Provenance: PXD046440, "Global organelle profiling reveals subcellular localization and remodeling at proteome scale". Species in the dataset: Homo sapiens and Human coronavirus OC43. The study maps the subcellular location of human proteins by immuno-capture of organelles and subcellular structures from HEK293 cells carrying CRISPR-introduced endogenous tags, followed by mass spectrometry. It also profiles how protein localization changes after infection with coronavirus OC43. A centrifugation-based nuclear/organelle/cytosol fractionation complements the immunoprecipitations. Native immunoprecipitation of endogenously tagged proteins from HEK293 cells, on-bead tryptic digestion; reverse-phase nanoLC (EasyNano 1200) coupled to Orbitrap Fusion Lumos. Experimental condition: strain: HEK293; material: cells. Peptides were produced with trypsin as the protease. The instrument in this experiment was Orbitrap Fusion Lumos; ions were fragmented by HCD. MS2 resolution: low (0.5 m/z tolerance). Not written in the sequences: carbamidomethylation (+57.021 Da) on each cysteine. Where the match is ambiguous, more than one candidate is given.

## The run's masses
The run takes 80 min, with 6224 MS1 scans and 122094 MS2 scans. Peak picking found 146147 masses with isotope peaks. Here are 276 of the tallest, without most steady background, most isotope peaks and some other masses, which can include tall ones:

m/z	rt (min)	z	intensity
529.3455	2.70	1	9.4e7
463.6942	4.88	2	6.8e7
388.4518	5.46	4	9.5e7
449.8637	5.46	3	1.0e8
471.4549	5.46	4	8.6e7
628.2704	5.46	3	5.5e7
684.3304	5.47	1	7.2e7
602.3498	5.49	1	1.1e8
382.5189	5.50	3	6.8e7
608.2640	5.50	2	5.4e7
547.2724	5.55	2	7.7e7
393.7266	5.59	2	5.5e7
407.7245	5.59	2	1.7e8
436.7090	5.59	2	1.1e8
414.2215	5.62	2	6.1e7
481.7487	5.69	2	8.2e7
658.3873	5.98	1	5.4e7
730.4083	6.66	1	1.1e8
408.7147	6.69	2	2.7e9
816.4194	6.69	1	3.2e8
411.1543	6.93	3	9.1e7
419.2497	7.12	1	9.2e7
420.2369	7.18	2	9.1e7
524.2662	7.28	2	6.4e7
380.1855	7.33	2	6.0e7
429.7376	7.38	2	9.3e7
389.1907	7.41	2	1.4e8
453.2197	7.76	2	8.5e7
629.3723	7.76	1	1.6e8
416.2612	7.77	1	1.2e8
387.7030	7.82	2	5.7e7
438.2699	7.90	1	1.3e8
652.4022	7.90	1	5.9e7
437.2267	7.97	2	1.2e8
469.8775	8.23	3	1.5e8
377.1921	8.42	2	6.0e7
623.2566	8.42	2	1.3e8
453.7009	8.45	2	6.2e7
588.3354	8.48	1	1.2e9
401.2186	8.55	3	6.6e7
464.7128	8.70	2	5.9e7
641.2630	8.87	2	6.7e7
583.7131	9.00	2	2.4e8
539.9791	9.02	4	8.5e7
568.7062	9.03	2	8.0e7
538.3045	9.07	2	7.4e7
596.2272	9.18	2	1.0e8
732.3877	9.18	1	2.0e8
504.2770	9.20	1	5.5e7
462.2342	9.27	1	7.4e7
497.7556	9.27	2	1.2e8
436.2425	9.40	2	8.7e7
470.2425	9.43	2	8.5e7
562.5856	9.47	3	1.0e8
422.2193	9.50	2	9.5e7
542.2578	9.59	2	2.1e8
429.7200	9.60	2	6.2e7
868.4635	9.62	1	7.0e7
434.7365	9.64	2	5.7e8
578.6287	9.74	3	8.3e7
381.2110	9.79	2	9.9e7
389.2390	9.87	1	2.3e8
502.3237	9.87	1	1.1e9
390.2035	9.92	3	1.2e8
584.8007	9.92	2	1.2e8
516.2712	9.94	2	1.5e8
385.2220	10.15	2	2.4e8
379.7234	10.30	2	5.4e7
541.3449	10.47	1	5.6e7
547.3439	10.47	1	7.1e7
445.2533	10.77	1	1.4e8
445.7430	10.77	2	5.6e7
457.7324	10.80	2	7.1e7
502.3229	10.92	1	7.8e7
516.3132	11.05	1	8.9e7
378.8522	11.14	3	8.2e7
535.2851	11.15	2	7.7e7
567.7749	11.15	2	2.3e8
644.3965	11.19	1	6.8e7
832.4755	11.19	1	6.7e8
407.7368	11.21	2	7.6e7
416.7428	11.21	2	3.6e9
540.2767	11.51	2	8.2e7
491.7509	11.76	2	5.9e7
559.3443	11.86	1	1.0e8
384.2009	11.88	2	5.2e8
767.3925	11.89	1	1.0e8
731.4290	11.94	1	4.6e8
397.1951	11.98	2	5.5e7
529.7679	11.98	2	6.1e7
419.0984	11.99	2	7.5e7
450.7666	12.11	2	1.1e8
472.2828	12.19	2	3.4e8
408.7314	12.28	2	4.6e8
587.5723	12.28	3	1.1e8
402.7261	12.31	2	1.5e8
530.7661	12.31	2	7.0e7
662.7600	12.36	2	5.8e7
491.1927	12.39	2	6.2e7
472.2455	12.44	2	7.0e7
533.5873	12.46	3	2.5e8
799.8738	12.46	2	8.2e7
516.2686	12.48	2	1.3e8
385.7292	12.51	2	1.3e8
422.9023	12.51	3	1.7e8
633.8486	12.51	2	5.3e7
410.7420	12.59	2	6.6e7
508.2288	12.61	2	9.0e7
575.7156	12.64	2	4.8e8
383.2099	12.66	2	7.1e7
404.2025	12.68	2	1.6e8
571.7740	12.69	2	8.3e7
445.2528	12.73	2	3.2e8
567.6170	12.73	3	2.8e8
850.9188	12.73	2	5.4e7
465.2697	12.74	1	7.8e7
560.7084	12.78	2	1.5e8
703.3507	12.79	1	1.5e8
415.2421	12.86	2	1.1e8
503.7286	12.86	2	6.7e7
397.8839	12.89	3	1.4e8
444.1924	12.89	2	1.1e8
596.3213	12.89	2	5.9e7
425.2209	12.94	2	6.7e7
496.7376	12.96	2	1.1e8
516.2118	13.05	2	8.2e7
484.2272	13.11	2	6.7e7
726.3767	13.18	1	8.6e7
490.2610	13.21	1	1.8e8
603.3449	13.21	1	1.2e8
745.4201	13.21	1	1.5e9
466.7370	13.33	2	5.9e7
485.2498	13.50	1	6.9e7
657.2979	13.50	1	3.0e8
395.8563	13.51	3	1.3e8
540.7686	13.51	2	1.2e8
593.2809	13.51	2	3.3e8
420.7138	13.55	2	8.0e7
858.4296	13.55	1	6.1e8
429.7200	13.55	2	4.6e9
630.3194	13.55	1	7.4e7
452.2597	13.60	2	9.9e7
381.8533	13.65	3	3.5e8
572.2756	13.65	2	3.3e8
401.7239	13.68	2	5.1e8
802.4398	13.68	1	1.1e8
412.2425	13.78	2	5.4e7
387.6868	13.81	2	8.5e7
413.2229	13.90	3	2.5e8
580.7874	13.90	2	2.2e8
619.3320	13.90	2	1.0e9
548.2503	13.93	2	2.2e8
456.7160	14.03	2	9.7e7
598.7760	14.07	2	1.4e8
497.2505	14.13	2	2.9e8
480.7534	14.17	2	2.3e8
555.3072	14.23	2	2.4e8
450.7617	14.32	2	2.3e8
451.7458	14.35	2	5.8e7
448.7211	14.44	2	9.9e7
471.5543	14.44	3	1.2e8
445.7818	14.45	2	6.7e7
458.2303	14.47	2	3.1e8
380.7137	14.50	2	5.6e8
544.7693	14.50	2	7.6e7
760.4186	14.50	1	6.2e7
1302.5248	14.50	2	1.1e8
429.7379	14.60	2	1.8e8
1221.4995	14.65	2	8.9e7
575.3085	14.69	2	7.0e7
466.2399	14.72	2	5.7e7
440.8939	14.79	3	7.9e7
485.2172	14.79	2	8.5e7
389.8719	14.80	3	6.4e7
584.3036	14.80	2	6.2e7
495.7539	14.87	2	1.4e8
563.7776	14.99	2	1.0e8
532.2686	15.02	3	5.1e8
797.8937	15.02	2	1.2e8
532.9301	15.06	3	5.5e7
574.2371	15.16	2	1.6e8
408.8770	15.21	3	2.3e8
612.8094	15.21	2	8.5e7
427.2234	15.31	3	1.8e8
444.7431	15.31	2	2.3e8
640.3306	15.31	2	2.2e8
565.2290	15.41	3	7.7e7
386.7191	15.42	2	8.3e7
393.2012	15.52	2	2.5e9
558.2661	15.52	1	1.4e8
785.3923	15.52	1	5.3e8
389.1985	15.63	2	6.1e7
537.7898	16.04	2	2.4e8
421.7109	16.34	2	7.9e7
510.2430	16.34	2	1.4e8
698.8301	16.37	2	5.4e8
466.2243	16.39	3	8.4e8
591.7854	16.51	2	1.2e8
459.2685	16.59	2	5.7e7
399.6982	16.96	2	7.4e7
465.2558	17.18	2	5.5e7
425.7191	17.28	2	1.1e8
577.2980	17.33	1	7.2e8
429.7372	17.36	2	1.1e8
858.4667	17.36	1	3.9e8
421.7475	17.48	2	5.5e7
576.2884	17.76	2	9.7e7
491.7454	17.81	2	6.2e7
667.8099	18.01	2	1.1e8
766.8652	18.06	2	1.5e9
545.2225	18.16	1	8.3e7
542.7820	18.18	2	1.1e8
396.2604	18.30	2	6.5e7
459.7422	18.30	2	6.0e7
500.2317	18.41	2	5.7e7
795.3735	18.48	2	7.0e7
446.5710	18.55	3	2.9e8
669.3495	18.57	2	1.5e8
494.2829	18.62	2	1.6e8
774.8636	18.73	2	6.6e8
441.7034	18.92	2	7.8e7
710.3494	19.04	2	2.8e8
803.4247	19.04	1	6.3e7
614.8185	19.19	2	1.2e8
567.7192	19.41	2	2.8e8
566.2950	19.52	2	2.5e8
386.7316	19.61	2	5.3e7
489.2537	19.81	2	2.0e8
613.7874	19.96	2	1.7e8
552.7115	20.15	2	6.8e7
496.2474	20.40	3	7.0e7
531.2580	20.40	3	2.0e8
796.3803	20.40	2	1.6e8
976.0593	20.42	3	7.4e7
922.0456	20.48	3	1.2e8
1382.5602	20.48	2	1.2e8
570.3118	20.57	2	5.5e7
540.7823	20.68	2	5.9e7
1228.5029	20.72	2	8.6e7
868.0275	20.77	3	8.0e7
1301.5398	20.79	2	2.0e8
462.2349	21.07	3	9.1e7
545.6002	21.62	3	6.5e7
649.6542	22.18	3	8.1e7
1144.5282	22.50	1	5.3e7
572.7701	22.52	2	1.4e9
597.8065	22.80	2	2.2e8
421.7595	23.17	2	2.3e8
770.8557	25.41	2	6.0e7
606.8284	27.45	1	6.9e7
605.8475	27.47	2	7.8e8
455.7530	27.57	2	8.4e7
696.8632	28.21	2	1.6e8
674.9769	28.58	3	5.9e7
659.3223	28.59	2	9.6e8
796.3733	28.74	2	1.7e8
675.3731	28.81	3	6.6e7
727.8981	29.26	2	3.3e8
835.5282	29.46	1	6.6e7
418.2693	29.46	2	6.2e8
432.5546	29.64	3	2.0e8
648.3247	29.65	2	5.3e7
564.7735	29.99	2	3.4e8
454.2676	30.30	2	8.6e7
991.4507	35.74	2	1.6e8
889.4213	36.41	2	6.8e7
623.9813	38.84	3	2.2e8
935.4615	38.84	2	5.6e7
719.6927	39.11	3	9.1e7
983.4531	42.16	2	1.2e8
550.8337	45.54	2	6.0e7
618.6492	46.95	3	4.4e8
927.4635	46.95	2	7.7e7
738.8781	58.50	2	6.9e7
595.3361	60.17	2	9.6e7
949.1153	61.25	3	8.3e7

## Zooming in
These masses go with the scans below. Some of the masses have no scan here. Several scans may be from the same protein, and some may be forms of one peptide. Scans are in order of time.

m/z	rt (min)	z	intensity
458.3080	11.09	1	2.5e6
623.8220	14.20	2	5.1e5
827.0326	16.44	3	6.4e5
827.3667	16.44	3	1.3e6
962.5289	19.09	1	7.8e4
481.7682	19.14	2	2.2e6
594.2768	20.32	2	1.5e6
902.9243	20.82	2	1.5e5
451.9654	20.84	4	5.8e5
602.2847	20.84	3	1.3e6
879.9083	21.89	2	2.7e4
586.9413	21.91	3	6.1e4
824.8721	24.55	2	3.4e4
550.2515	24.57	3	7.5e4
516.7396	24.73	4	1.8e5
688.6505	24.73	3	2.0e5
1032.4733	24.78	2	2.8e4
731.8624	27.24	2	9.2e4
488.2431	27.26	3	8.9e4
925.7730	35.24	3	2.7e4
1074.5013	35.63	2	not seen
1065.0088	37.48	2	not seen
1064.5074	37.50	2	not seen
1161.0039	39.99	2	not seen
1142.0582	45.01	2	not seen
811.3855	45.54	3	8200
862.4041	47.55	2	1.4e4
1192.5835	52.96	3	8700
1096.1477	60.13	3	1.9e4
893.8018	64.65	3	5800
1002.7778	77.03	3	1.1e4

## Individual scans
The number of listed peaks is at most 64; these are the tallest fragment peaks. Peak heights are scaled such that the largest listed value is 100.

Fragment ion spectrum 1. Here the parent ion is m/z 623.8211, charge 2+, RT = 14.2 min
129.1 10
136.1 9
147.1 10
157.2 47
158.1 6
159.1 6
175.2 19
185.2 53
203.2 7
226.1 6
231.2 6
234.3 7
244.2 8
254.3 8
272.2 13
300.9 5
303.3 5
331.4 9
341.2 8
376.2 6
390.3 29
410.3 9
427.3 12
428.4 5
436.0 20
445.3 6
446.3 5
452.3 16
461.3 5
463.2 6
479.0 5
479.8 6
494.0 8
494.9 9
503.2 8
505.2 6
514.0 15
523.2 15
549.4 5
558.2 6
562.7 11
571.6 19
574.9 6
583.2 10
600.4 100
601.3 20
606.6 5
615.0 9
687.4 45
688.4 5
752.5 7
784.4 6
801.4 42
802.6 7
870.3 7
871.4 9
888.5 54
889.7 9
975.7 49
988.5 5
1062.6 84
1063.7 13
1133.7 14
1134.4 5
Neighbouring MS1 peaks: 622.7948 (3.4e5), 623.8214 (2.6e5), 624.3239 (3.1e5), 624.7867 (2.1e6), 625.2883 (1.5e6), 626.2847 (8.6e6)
Fragment matches: {"157.2": "a2", "175.2": "y1", "185.2": "b2", "244.2": "a3", "254.3": "b3-H2O", "272.2": "b3", "303.3": "y2", "341.2": "b4-H2O", "390.3": "y3", "436.0": "y8-H2O++", "446.3": "b5", "600.4": "y5", "601.3": "y5 M+1", "615.0": "precursor-H2O++", "687.4": "y6", "688.4": "y6 M+1", "784.4": "y7-NH3", "801.4": "y7", "802.6": "y7 M+1", "888.5": "y8", "889.7": "y8 M+1", "975.7": "y9", "1062.6": "y10", "1063.7": "y10 M+1", "1133.7": "y11"}
Assignment: LASSSNSPISQR
How sure: high
Protein: Oxysterol-binding protein-related protein 11 (OSBPL11, Q9BXB4)

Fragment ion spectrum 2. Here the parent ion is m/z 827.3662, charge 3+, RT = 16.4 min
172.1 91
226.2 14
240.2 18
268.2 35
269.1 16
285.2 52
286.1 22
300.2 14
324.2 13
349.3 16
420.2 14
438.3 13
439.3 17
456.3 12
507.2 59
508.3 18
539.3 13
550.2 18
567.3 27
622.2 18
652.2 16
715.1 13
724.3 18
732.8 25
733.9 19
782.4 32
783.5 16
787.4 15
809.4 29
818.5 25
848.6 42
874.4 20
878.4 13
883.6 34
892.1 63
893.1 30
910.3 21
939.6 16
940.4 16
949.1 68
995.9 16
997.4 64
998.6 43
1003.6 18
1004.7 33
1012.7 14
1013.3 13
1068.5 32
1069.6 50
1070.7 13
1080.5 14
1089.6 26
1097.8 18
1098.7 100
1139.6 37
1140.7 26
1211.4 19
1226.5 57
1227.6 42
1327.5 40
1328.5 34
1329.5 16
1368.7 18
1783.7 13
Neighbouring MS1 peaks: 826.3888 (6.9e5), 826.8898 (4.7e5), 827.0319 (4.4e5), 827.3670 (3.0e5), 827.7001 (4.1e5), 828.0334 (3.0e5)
Fragment matches: {"172.1": "b2", "285.2": "b3", "324.2": "b4-H2O", "349.3": "y3", "420.2": "y4", "438.3": "b5-H2O", "439.3": "b5-NH3", "456.3": "b5", "507.2": "y5", "508.3": "y5 M+1", "567.3": "b6-NH3", "622.2": "y6", "732.8": "y14++ or b16-H2O++", "782.4": "y7", "783.5": "y7 M+1", "848.6": "y17++", "892.1": "y18++", "910.3": "y8", "939.6": "y19-H2O++", "997.4": "y9", "998.6": "y9 M+1", "1003.6": "y20-H2O++", "1012.7": "y20++", "1068.5": "y10", "1069.6": "y21++", "1139.6": "y11", "1140.7": "y11 M+1", "1226.5": "y12", "1227.6": "y12 M+1", "1327.5": "y13", "1328.5": "y13 M+1"}
Assignment: NGLGNQLSSGSHTSAASQCDSASSR via the M+1 peak
How sure: fairly high
Protein: Threonylcarbamoyladenosine tRNA methylthiotransferase (CDKAL1, Q5VV42)

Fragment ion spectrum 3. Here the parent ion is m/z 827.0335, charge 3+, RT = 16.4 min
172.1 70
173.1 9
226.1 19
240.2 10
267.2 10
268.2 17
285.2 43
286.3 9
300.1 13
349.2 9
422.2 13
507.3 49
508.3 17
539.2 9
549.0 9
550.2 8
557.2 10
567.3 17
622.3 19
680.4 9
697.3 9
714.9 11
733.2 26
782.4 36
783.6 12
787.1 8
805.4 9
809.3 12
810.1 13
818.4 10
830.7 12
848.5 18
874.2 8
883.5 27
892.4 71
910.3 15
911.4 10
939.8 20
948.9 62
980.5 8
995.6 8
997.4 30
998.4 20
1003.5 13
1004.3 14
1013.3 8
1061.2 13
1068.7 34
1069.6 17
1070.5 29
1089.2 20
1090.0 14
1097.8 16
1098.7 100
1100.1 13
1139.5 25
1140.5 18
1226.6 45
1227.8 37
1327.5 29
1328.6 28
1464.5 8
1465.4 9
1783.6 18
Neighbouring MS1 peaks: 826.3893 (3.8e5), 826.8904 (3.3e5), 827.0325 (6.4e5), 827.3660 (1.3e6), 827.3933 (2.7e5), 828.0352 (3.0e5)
Fragment matches: {"172.1": "b2", "267.2": "b3-H2O", "268.2": "b3-NH3", "285.2": "b3", "349.2": "y3", "507.3": "y5", "508.3": "y5 M+1", "567.3": "b6-NH3", "622.3": "y6", "680.4": "b7-NH3", "697.3": "b7", "733.2": "y14++ or b16-H2O++", "782.4": "y7", "783.6": "y7 M+1", "848.5": "y17++", "910.3": "y8", "911.4": "y8 M+1", "980.5": "y9-NH3", "997.4": "y9", "998.4": "y9 M+1", "1003.5": "y20-H2O++", "1068.7": "y10", "1089.2": "y22-H2O++", "1139.5": "y11", "1140.5": "y11 M+1", "1226.6": "y12", "1227.8": "y12 M+1", "1327.5": "y13", "1328.6": "y13 M+1", "1464.5": "y14"}
Assignment: NGLGNQLSSGSHTSAASQCDSASSR
How sure: high
Protein: Threonylcarbamoyladenosine tRNA methylthiotransferase (CDKAL1, Q5VV42)

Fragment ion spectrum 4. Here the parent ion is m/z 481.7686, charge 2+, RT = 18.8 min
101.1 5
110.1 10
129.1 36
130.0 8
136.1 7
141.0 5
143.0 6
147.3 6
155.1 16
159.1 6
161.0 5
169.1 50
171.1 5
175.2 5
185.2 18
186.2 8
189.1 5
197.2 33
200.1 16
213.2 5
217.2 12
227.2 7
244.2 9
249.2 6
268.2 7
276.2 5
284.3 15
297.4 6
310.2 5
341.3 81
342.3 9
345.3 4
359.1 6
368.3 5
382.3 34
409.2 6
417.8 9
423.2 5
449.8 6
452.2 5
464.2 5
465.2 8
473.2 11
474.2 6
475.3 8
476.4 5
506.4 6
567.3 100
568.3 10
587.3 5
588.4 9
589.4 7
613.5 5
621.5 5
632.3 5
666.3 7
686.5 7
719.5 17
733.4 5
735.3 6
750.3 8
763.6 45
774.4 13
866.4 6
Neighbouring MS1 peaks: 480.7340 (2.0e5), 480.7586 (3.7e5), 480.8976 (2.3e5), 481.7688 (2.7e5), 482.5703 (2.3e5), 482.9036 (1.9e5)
Fragment matches: {"101.1": "a2", "129.1": "b2", "147.3": "y1", "200.1": "b3", "227.2": "y2-NH3", "244.2": "y2", "284.3": "y5++", "297.4": "b4", "341.3": "y3", "382.3": "y7++", "417.8": "y8++", "475.3": "b6-H2O", "567.3": "y5", "568.3": "y5 M+1", "666.3": "y6", "719.5": "b8", "763.6": "y7"}
Assignment: AGAPVPEPPK
How sure: high
Protein: Band 4.1-like protein 3 (EPB41L3, Q9Y2J2)

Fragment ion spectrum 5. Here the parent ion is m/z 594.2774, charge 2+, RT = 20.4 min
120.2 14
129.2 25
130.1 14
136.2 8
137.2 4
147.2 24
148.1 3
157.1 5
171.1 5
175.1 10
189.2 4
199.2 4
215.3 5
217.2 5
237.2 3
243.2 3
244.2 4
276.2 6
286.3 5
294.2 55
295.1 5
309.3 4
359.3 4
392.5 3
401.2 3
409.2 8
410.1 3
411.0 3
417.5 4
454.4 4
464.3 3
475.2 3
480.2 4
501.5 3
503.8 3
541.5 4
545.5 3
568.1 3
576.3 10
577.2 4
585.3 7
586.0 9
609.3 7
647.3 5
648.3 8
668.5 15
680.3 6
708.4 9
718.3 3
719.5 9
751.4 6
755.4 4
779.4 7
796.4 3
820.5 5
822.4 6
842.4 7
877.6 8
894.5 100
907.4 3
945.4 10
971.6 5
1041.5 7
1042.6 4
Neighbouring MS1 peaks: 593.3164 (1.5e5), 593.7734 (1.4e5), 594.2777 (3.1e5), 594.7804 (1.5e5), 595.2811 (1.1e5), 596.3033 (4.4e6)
Fragment matches: {"120.2": "imm F", "129.2": "a1 or y1-H2O", "136.2": "imm Y", "147.2": "y1", "276.2": "y2-H2O", "286.3": "b2", "294.2": "y2", "409.2": "y3", "480.2": "y4", "609.3": "b4", "680.3": "a5", "708.4": "b5", "751.4": "a6", "779.4": "b6", "894.5": "b7", "1041.5": "b8", "1042.6": "b8 M+1"}
Assignment: REYCVADFK
How sure: high
Protein: Threonylcarbamoyladenosine tRNA methylthiotransferase (CDKAL1, Q5VV42)

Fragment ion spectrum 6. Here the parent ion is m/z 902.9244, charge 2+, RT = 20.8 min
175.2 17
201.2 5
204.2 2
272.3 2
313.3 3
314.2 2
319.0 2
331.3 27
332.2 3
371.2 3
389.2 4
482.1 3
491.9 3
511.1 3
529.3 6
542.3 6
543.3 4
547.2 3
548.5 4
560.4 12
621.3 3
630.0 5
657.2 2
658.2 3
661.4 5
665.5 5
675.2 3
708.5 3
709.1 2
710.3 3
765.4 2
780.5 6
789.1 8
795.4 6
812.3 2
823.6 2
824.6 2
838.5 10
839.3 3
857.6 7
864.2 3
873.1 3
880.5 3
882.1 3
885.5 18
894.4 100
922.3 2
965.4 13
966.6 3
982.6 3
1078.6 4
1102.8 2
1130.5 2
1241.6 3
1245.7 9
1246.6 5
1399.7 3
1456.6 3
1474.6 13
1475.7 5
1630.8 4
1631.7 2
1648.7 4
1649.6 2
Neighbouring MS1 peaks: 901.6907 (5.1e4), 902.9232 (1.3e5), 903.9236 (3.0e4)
Fragment matches: {"175.2": "y1", "201.2": "a2", "313.3": "y2-H2O", "331.3": "y2", "371.2": "b3-H2O", "389.2": "b3", "491.9": "y8++", "529.3": "b5-H2O", "542.3": "y4-H2O", "547.2": "b5", "548.5": "y9++", "560.4": "y4", "630.0": "y10++", "665.5": "y11++", "710.3": "b6", "789.1": "y13++", "812.3": "y6", "823.6": "b7", "838.5": "y14++", "880.5": "b8", "894.4": "precursor-H2O++", "982.6": "y8", "1078.6": "y9-NH3", "1130.5": "b10", "1241.6": "y10-NH3", "1245.7": "b11", "1246.6": "b11 M+1", "1399.7": "y12-NH3", "1456.6": "b13-H2O", "1474.6": "b13", "1475.7": "b13 M+1", "1630.8": "b14", "1631.7": "b14 M+1"}
Assignment: EVCSAYLGLHDNDRR
How sure: high
Protein: Putative RNA-binding protein Luc7-like 2 (LUC7L2, Q9Y383) (or a close relative)

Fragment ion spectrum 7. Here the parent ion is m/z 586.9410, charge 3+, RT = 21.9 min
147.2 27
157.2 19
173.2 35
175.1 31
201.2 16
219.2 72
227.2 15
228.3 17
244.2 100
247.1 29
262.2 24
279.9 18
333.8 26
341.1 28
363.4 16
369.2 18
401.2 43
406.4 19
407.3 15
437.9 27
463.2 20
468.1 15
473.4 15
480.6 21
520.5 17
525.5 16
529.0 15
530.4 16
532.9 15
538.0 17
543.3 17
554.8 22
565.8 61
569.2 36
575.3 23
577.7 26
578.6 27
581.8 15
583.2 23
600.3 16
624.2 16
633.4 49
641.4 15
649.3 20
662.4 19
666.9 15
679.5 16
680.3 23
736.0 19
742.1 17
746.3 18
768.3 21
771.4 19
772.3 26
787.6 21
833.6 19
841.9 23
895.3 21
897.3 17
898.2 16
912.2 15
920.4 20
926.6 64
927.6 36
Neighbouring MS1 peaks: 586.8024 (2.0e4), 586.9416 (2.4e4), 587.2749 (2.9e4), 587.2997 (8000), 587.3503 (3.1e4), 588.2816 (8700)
Fragment matches: {"147.2": "y1", "227.2": "y2-NH3", "244.2": "y2", "569.2": "b5-H2O", "633.4": "y5", "746.3": "y6", "833.6": "y7", "926.6": "b9", "927.6": "b9 M+1"}
Assignment: HCSTTPAGNSLPEYPK
How sure: high
Protein: SLIT and NTRK-like protein 5 (SLITRK5, O94991)

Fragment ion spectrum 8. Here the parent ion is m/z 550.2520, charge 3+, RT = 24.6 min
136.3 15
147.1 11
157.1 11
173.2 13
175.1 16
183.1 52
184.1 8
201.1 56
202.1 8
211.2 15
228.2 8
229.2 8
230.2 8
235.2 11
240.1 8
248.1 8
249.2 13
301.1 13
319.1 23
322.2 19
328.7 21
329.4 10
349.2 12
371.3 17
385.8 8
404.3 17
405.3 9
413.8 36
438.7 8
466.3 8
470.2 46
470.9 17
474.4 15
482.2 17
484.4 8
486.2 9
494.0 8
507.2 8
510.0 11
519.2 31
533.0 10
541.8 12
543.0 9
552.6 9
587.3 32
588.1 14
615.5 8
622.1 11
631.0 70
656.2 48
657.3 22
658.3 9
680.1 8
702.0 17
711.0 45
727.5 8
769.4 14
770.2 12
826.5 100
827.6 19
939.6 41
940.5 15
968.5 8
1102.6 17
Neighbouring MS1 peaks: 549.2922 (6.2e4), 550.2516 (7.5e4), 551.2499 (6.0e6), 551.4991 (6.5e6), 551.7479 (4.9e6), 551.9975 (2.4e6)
Against scan 6, this peptide measures about 156.10 Da lighter. The peaks in common include that scan's y1. Moved by the same mass, divided by the ion's charge: scan 6's y4 to 404.3 (y3 here), y6 to 656.2 (y5 here), y8 to 826.5 (y7 here), y8++ to 413.8 (y7++ here), y9++ to 470.2 (y8++ here).
Fragment matches: {"175.1": "y1", "201.1": "a2", "211.2": "b2-H2O", "229.2": "b2", "328.7": "y5++", "371.3": "b3-H2O", "404.3": "y3", "413.8": "y7++", "470.2": "y8++", "519.2": "y4", "587.3": "y10++", "622.1": "y11-H2O++", "631.0": "y11++", "656.2": "y5", "657.3": "y5 M+1", "711.0": "y12++", "769.4": "y6", "826.5": "y7", "827.6": "y7 M+1", "939.6": "y8", "940.5": "y8 M+1", "1102.6": "y9"}
Assignment: EVCSAYLGLHDNDR
How sure: high
Protein: Putative RNA-binding protein Luc7-like 2 (LUC7L2, Q9Y383) (or a close relative)

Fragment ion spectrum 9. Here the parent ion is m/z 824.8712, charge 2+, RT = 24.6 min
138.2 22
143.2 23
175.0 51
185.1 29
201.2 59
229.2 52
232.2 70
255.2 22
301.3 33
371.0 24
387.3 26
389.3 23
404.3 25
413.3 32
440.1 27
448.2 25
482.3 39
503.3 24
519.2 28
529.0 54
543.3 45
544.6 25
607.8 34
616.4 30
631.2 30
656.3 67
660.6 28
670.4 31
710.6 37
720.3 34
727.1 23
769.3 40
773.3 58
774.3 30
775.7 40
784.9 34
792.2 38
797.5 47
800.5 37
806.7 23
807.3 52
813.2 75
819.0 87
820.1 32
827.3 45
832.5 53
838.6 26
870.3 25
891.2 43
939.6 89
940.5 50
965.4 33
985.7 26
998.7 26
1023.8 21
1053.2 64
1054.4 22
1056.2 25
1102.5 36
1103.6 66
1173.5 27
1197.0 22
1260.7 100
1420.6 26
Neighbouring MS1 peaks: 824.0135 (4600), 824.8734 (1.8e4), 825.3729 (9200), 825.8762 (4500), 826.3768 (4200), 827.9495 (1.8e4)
The same neutral mass as scan 8, in a different charge state and at about the same time. Shared peaks include scan 8's y1, y3, y4, y5, y6, y8, y9 and y11++.
Fragment matches: {"175.0": "y1", "201.2": "a2", "229.2": "b2", "371.0": "b3-H2O", "387.3": "y3-NH3", "389.3": "b3", "404.3": "y3", "448.2": "a4", "519.2": "y4", "631.2": "y11++", "656.3": "y5", "769.3": "y6", "939.6": "y8", "940.5": "y8 M+1", "1102.5": "y9", "1173.5": "y10", "1260.7": "y11", "1420.6": "y12"}
Assignment: EVCSAYLGLHDNDR
How sure: high
Protein: Putative RNA-binding protein Luc7-like 2 (LUC7L2, Q9Y383) (or a close relative)

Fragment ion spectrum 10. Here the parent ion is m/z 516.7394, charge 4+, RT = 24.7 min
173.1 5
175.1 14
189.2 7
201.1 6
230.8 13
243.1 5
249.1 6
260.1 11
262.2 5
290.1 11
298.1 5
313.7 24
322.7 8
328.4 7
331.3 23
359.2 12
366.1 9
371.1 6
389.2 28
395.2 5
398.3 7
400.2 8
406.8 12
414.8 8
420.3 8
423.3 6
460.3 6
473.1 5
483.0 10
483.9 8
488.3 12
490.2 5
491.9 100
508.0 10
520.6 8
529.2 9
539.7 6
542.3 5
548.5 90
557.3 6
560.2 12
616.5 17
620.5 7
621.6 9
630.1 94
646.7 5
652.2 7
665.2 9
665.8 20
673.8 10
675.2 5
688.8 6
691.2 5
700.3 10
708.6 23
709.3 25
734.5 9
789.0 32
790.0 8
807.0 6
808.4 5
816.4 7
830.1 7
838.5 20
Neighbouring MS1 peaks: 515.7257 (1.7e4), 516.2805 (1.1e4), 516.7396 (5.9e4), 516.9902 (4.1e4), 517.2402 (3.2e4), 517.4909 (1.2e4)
Relative to scan 6, this peptide measures about 259.09 Da heavier. Recurring here: that scan's y2, y4, y8++, y9++, y10++, y11++, y13++ and y14++.
Fragment matches: {"175.1": "y1", "260.1": "b2", "331.3": "y2", "366.1": "y9+++", "389.2": "b3", "406.8": "y6++", "488.3": "b4", "491.9": "y8++", "548.5": "y9++", "560.2": "y4", "630.1": "y10++", "665.8": "y11++", "709.3": "y12++", "789.0": "y13++", "838.5": "y14++"}
Assignment: VCEVCSAYLGLHDNDRR
How sure: high
Protein: Putative RNA-binding protein Luc7-like 2 (LUC7L2, Q9Y383) (or a close relative)

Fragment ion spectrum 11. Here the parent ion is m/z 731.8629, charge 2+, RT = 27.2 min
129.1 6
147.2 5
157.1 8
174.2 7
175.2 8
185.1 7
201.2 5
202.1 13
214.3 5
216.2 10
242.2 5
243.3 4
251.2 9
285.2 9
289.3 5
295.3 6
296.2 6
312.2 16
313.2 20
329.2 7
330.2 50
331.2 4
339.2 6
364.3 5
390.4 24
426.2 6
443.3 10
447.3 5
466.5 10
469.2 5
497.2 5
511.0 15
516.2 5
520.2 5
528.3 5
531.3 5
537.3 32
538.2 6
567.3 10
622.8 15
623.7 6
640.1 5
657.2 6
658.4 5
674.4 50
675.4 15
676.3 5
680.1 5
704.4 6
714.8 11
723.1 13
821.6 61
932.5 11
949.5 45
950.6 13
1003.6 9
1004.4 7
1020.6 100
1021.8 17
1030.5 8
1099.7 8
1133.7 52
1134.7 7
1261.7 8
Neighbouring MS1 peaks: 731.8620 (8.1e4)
Fragment matches: {"157.1": "y1-H2O", "174.2": "a2", "175.2": "y1", "185.1": "b2-NH3", "202.1": "b2", "289.3": "y2", "312.2": "b3-H2O", "313.2": "b3-NH3", "330.2": "b3", "390.4": "y3", "426.2": "b4-NH3", "443.3": "b4", "466.5": "y7-H2O++", "497.2": "b5-NH3", "511.0": "y8++", "520.2": "y4-NH3", "537.3": "y4", "538.2": "y4 M+1", "567.3": "y9++", "674.4": "y5", "675.4": "y5 M+1", "723.1": "precursor-H2O++", "821.6": "y6", "932.5": "y7-NH3", "949.5": "y7", "950.6": "y7 M+1", "1003.6": "y8-NH3", "1004.4": "y8-NH3 M+1", "1020.6": "y8", "1021.8": "y8 M+1", "1133.7": "y9", "1134.7": "y9 M+1", "1261.7": "y10"}
Assignment: NSQLAQFHFTNR
How sure: high
Protein: Prostate tumor-overexpressed gene 1 protein (PTOV1, Q86YD1)

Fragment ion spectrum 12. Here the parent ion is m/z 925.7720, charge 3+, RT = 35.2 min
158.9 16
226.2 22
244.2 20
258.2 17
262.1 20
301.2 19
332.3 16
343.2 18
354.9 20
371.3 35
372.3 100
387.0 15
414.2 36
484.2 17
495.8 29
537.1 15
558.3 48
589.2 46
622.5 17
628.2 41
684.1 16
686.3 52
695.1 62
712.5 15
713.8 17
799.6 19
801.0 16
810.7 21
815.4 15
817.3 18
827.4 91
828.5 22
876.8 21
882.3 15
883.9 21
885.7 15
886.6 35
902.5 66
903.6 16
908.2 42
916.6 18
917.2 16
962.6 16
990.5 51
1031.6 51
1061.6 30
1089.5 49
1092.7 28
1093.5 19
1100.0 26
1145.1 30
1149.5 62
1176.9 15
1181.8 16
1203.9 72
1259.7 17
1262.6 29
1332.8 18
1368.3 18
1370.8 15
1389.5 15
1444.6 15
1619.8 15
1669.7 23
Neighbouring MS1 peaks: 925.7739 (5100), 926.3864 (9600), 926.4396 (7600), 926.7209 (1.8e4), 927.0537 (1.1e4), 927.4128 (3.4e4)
Fragment matches: {"258.2": "b2", "343.2": "a3", "371.3": "b3", "372.3": "y3", "414.2": "b7++", "495.8": "b8++", "558.3": "y4", "686.3": "y5", "695.1": "b12++", "827.4": "b7", "828.5": "b7 M+1", "902.5": "y7", "903.6": "y7 M+1", "990.5": "b8", "1031.6": "y8", "1061.6": "a9", "1089.5": "b9", "1259.7": "y21++", "1444.6": "y12", "1669.7": "y14-NH3"}
Assignment: RTLPCQAYVNQGENLETDQWPQK
How sure: high
Protein: Prostate tumor-overexpressed gene 1 protein (PTOV1, Q86YD1)

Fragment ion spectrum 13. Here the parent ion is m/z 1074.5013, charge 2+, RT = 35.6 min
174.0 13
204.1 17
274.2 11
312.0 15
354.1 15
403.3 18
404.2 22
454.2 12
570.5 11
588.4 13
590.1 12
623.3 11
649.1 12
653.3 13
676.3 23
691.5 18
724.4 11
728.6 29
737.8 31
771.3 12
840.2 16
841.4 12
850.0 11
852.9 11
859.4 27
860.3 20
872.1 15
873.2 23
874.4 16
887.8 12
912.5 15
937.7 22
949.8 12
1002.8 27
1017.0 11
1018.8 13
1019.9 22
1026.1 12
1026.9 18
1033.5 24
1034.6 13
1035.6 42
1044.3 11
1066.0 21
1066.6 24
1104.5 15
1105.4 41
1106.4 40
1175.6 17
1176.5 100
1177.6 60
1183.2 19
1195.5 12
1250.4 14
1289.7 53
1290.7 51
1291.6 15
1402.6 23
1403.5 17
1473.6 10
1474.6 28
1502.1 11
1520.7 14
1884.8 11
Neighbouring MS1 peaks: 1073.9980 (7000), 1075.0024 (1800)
Fragment matches: no ion series assigned
Assignment: no confident match

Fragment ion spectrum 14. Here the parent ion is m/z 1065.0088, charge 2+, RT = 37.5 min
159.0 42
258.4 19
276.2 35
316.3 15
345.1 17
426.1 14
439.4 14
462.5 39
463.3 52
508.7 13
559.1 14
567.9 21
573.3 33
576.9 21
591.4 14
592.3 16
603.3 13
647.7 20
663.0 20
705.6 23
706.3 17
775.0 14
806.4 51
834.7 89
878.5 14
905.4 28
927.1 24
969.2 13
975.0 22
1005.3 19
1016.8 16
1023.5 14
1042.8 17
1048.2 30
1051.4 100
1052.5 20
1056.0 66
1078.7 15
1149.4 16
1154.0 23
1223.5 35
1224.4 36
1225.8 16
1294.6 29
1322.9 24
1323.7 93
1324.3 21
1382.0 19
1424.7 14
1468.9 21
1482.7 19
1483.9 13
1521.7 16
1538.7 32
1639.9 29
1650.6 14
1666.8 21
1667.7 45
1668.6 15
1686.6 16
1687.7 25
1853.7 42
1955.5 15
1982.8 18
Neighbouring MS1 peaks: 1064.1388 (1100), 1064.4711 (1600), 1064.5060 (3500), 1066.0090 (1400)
Fragment matches: no ion series assigned
Assignment: unknown

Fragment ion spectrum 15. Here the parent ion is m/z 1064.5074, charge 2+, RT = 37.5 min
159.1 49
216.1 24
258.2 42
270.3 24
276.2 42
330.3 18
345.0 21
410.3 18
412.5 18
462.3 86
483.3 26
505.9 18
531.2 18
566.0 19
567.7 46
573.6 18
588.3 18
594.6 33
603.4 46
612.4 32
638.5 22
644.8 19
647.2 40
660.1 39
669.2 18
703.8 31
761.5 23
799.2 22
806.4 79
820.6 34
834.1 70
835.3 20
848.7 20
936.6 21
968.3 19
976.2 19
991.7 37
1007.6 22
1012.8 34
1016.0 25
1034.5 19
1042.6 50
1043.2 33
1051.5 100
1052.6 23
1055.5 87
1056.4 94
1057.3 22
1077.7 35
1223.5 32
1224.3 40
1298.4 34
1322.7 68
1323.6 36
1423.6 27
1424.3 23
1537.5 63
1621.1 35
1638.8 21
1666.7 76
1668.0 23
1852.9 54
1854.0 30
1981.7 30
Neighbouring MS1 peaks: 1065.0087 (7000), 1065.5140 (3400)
Fragment matches: {"159.1": "imm W", "258.2": "b2", "276.2": "y2", "462.3": "y3", "612.4": "b11++", "638.5": "y11-H2O++", "647.2": "b5 or y11++", "806.4": "y6", "834.1": "b15++", "936.6": "b8", "976.2": "y8", "991.7": "b17++", "1034.5": "b9-NH3", "1051.5": "b9", "1052.6": "b9 M+1", "1055.5": "precursor-H2O++", "1056.4": "precursor-NH3++", "1077.7": "y9", "1223.5": "b11", "1322.7": "b12", "1323.6": "b12 M+1", "1423.6": "b13", "1537.5": "b14", "1638.8": "a15", "1666.7": "b15", "1852.9": "b16", "1854.0": "b16 M+1", "1981.7": "b17"}
Assignment: RTFLETSTDTAVTNEWEK
How sure: high
Protein: Band 4.1-like protein 3 (EPB41L3, Q9Y2J2)

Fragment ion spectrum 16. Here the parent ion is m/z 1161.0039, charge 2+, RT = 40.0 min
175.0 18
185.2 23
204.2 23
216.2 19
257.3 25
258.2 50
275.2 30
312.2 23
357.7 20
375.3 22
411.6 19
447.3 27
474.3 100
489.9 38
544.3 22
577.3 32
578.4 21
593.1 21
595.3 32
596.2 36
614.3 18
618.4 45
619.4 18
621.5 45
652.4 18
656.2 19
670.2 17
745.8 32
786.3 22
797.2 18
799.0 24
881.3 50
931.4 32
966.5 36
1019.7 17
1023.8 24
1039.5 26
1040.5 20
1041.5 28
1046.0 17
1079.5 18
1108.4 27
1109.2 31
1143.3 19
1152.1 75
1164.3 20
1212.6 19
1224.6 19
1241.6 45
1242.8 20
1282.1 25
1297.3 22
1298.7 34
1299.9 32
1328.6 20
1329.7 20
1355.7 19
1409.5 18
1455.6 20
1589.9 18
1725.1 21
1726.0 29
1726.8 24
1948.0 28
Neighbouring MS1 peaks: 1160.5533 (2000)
Fragment matches: {"175.0": "y1", "258.2": "y2-H2O", "474.3": "y4", "489.9": "b5", "577.3": "b6", "621.5": "y5 or y11++", "881.3": "y7", "1039.5": "y9", "1040.5": "y9 M+1", "1152.1": "precursor-H2O++", "1224.6": "y11-NH3", "1241.6": "y11", "1242.8": "y11 M+1", "1328.6": "y12", "1329.7": "y12 M+1"}
Assignment: ESTDGSTNSNSSDGTFIFPTTR
How sure: fairly high
Protein: Regulating synaptic membrane exocytosis protein 3 (RIMS3, Q9UJD0)

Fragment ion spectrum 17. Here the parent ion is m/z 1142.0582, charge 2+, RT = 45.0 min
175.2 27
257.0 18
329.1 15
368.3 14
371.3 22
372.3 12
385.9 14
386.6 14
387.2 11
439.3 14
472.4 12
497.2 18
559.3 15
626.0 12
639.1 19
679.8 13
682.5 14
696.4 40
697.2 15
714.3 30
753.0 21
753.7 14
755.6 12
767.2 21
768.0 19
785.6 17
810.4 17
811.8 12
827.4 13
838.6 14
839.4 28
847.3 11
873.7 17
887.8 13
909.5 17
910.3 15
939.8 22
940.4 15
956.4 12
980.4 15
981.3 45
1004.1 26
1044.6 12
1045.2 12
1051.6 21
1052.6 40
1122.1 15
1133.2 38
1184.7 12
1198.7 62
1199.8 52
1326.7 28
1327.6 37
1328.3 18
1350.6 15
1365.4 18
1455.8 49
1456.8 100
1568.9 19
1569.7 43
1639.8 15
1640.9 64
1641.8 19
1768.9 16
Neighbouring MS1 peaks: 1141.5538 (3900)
Fragment matches: {"175.2": "y1", "371.3": "y3", "387.2": "b3", "472.4": "y4", "497.2": "b4-H2O", "559.3": "y5", "696.4": "y6", "714.3": "b6", "810.4": "b7-NH3", "827.4": "b7", "838.6": "y8", "909.5": "y9", "956.4": "b8", "1051.6": "y11", "1198.7": "y12", "1199.8": "y12 M+1", "1326.7": "y13", "1455.8": "y14", "1568.9": "y15", "1569.7": "b15-NH3", "1639.8": "y16"}
Assignment: EEQQQALEQFAAAAAHSTPVR via the M+1 peak
How sure: low
Could also be: EEQQQALEQ[Deamidated]FAAAAAHSTPVR - low
Either deamidation, or the instrument picked a heavier isotope.
Protein: Band 4.1-like protein 3 (EPB41L3, Q9Y2J2)

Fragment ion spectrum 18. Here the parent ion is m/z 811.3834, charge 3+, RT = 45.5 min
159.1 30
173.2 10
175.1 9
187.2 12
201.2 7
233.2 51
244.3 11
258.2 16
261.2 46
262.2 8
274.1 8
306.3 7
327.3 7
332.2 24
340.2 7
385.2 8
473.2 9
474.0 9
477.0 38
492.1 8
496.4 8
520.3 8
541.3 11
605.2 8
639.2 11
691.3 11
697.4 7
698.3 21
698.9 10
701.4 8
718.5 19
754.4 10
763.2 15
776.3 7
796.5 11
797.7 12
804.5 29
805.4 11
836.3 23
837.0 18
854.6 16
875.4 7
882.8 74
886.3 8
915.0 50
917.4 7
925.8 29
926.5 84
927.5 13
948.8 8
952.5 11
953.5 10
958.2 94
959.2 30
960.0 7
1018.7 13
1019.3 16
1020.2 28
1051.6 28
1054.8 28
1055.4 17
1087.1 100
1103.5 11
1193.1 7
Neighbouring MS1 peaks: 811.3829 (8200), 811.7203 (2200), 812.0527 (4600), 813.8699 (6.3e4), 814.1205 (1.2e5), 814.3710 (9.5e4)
Fragment matches: {"159.1": "imm W", "175.1": "y1", "233.2": "a2", "261.2": "b2", "332.2": "b3", "473.2": "y4", "477.0": "y8++", "541.3": "y9++", "605.2": "b5 or y10++", "639.2": "y16+++", "698.3": "y11++", "763.2": "y12++", "836.3": "y13++", "886.3": "y14++", "952.5": "y8", "958.2": "y16++", "1020.2": "b17-H2O++"}
Assignment: FLAWSGVM[Oxidation]EWQEPRPEPNSR
How sure: high
Protein: Prostate tumor-overexpressed gene 1 protein (PTOV1, Q86YD1)

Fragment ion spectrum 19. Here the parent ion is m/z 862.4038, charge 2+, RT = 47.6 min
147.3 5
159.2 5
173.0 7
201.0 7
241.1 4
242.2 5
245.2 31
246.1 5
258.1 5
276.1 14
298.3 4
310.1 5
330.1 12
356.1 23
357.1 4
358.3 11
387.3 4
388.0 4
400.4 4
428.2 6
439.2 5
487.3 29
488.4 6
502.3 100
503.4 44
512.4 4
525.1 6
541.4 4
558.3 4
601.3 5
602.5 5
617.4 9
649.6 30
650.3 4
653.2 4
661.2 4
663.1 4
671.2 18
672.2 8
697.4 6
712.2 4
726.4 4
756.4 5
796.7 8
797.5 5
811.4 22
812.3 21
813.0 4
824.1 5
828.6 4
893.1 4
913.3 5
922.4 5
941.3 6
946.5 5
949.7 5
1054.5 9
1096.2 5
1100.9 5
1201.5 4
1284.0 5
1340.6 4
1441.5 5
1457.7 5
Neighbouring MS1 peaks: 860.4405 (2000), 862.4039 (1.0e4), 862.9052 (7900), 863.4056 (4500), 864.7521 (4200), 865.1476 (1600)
Fragment matches: {"241.1": "b2", "258.1": "y2-H2O", "276.1": "y2", "356.1": "b3", "357.1": "b3 M+1", "502.3": "y4", "503.4": "y4 M+1", "601.3": "y5", "649.6": "y11++", "653.2": "b6-H2O", "671.2": "b6", "672.2": "b6 M+1", "697.4": "y6-NH3", "756.4": "a7", "811.4": "y7", "913.3": "b8", "922.4": "y8-H2O"}
Assignment: [Gln->pyro-Glu]-QEDAPM[Oxidation]IEPLVPEEK
How sure: high
Protein: a variant or close relative of Band 4.1-like protein 3 (EPB41L3, Q9Y2J2)

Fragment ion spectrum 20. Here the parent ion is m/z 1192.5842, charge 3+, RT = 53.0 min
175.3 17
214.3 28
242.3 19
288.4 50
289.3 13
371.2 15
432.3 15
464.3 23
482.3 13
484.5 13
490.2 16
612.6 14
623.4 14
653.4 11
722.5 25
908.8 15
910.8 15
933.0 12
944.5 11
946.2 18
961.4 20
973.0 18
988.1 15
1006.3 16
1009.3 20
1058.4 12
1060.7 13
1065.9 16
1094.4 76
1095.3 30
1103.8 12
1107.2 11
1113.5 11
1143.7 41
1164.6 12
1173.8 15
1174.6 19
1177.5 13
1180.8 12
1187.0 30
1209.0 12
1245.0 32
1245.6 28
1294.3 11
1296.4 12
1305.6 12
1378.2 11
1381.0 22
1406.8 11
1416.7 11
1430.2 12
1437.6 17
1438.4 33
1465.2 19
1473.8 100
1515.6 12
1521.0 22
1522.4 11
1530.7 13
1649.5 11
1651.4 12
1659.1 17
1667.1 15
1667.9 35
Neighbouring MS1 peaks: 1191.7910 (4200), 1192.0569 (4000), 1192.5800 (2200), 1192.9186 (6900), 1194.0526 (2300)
Fragment matches: no ion series assigned
Assignment: no confident match

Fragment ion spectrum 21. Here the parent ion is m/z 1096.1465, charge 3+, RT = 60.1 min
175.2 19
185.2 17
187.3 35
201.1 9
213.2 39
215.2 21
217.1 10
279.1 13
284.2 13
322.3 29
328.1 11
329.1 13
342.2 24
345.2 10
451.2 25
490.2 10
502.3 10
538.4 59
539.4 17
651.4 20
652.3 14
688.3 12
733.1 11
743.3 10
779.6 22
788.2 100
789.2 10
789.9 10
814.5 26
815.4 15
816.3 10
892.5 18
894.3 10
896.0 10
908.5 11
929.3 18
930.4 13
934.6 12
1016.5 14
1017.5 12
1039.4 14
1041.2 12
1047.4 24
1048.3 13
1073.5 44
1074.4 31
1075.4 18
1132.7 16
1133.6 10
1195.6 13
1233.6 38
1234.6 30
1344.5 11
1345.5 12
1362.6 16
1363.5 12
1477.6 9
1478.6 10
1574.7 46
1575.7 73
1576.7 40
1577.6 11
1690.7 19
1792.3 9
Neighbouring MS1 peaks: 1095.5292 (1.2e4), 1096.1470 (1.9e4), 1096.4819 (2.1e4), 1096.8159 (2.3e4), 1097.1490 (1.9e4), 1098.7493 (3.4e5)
Fragment matches: {"175.2": "y1", "185.2": "b2", "322.3": "y2", "451.2": "y3", "538.4": "y4", "539.4": "y4 M+1", "651.4": "y5", "788.2": "y13++", "814.5": "y6", "815.4": "y6 M+1", "1016.5": "y8", "1073.5": "y9", "1074.4": "y9 M+1", "1132.7": "b11-NH3", "1133.6": "b11-NH3 M+1", "1233.6": "y10", "1234.6": "y10 M+1", "1344.5": "y11-H2O", "1345.5": "y11-NH3", "1362.6": "y11", "1363.5": "y11 M+1", "1477.6": "y12", "1478.6": "y12 M+1", "1574.7": "y13"}
Assignment: ALLGSYTVQSELGDYDPDECGSDYISEFR
How sure: high
Protein: Band 4.1-like protein 3 (EPB41L3, Q9Y2J2)

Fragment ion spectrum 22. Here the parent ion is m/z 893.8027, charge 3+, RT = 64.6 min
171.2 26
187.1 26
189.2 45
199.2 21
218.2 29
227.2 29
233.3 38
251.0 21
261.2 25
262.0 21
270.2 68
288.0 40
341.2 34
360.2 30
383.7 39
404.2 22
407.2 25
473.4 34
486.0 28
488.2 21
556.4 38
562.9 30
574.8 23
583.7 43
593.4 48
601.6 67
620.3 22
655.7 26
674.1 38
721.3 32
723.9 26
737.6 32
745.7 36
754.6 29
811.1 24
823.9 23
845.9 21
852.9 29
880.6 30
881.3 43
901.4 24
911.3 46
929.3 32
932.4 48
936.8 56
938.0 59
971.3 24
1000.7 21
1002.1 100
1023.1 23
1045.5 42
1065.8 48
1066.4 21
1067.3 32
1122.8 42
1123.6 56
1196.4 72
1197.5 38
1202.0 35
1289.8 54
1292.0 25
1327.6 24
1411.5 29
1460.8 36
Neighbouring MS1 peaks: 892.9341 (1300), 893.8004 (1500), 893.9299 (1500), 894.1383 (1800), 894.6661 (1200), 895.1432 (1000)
Fragment matches: {"171.2": "b2-H2O", "189.2": "b2", "218.2": "y2", "270.2": "b3-H2O", "288.0": "b3", "404.2": "y4", "407.2": "a4", "723.9": "y13++", "737.6": "y7", "823.9": "y15++", "881.3": "y16++", "901.4": "b8-H2O", "938.0": "y17++", "1002.1": "y18++", "1066.4": "y19++", "1196.4": "y21++", "1289.8": "y23++"}
Assignment: TSVFLEELNEAVRPLQ[Deamidated]DYGISVAK
How sure: medium
Could also be: TSVFLEELNEAVRPLQDYGISVAK via the M+1 peak - very low; TSVFLEELN[Deamidated]EAVRPLQDYGISVAK - very low
Protein: Thioredoxin domain-containing protein 16 (TXNDC16, Q9P2K2)

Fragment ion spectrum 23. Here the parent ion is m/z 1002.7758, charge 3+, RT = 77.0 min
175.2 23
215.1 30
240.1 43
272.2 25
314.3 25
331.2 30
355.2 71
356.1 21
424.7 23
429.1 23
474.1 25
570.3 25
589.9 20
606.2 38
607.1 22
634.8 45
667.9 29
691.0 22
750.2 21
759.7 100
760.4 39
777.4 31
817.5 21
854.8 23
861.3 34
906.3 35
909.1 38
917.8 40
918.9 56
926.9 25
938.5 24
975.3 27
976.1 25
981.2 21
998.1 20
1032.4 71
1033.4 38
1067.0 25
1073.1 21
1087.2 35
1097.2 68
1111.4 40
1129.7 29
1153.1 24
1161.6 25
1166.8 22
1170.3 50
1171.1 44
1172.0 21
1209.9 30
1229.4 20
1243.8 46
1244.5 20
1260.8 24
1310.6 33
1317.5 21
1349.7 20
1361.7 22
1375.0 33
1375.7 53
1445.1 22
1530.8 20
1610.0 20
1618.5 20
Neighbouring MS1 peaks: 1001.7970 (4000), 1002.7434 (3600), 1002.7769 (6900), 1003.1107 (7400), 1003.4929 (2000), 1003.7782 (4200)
Fragment matches: {"175.2": "y1", "331.2": "y2", "429.1": "y3-NH3", "570.3": "y9++", "606.2": "y4", "634.8": "y10++", "759.7": "y12++", "817.5": "y13++", "918.9": "y15++", "1032.4": "y17++", "1097.2": "y18++", "1161.6": "y19-H2O++", "1170.3": "y19++", "1243.8": "y20++", "1317.5": "y21++", "1375.0": "y22++"}
Assignment: EQDFFFELDAMDHLQ[Deamidated]SFIADCDRR
How sure: fairly high
Protein: Putative RNA-binding protein Luc7-like 2 (LUC7L2, Q9Y383)

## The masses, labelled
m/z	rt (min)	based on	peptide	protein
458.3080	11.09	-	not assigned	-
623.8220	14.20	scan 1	LASSSNSPISQR	OSBPL11
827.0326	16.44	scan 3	NGLGNQLSSGSHTSAASQCDSASSR	CDKAL1
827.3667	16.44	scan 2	NGLGNQLSSGSHTSAASQCDSASSR via the M+1 peak	CDKAL1
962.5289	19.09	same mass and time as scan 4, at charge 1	AGAPVPEPPK	EPB41L3
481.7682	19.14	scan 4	AGAPVPEPPK	EPB41L3
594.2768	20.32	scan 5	REYCVADFK	CDKAL1
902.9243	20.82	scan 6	EVCSAYLGLHDNDRR	LUC7L2 (or a close relative)
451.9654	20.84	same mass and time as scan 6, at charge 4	EVCSAYLGLHDNDRR	LUC7L2 (or a close relative)
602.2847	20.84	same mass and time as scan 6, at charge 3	EVCSAYLGLHDNDRR	LUC7L2 (or a close relative)
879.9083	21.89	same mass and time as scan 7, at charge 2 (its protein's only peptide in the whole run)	HCSTTPAGNSLPEYPK	SLITRK5 (rests on one peptide)
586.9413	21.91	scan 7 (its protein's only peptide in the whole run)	HCSTTPAGNSLPEYPK	SLITRK5 (rests on one peptide)
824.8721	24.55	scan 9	EVCSAYLGLHDNDR	LUC7L2 (or a close relative)
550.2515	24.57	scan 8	EVCSAYLGLHDNDR	LUC7L2 (or a close relative)
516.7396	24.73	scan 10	VCEVCSAYLGLHDNDRR	LUC7L2 (or a close relative)
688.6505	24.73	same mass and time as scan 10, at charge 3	VCEVCSAYLGLHDNDRR	LUC7L2 (or a close relative)
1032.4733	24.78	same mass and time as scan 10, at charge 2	VCEVCSAYLGLHDNDRR	LUC7L2 (or a close relative)
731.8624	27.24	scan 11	NSQLAQFHFTNR	PTOV1
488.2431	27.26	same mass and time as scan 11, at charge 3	NSQLAQFHFTNR	PTOV1
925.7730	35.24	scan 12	RTLPCQAYVNQGENLETDQWPQK	PTOV1
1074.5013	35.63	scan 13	not assigned	-
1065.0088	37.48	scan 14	not assigned	-
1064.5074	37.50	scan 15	RTFLETSTDTAVTNEWEK	EPB41L3
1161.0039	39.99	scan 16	ESTDGSTNSNSSDGTFIFPTTR	RIMS3
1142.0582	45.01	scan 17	EEQQQALEQFAAAAAHSTPVR via the M+1 peak (uncertain)	EPB41L3
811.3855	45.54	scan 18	FLAWSGVM[Oxidation]EWQEPRPEPNSR	PTOV1
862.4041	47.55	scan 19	[Gln->pyro-Glu]-QEDAPM[Oxidation]IEPLVPEEK	a variant or close relative of EPB41L3
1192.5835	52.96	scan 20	not assigned	-
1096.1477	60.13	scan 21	ALLGSYTVQSELGDYDPDECGSDYISEFR	EPB41L3
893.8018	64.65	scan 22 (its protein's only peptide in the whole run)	TSVFLEELNEAVRPLQ[Deamidated]DYGISVAK (modification uncertain)	TXNDC16 (rests on one peptide)
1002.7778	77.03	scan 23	EQDFFFELDAMDHLQ[Deamidated]SFIADCDRR	LUC7L2

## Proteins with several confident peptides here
- Scans 2, 3 and 5: 2 peptides of Threonylcarbamoyladenosine tRNA methylthiotransferase (CDKAL1, Q5VV42). These scans cover residues 335-343 and 520-544 of its 579 residues.
- Scans 4, 15, 17, 19 and 21: 5 peptides of Band 4.1-like protein 3 (EPB41L3, Q9Y2J2) or of its close relatives.
- Scans 6, 8, 9, 10 and 23: 4 peptides of Putative RNA-binding protein Luc7-like 2 (LUC7L2, Q9Y383). These scans cover residues 77-100 and 189-205 of its 392 residues. 3 of the peptides could also come from a close relative.
- Scans 11, 12 and 18: 3 peptides of Prostate tumor-overexpressed gene 1 protein (PTOV1, Q86YD1). These scans cover residues 117-139, 159-170 and 257-276 of its 416 residues.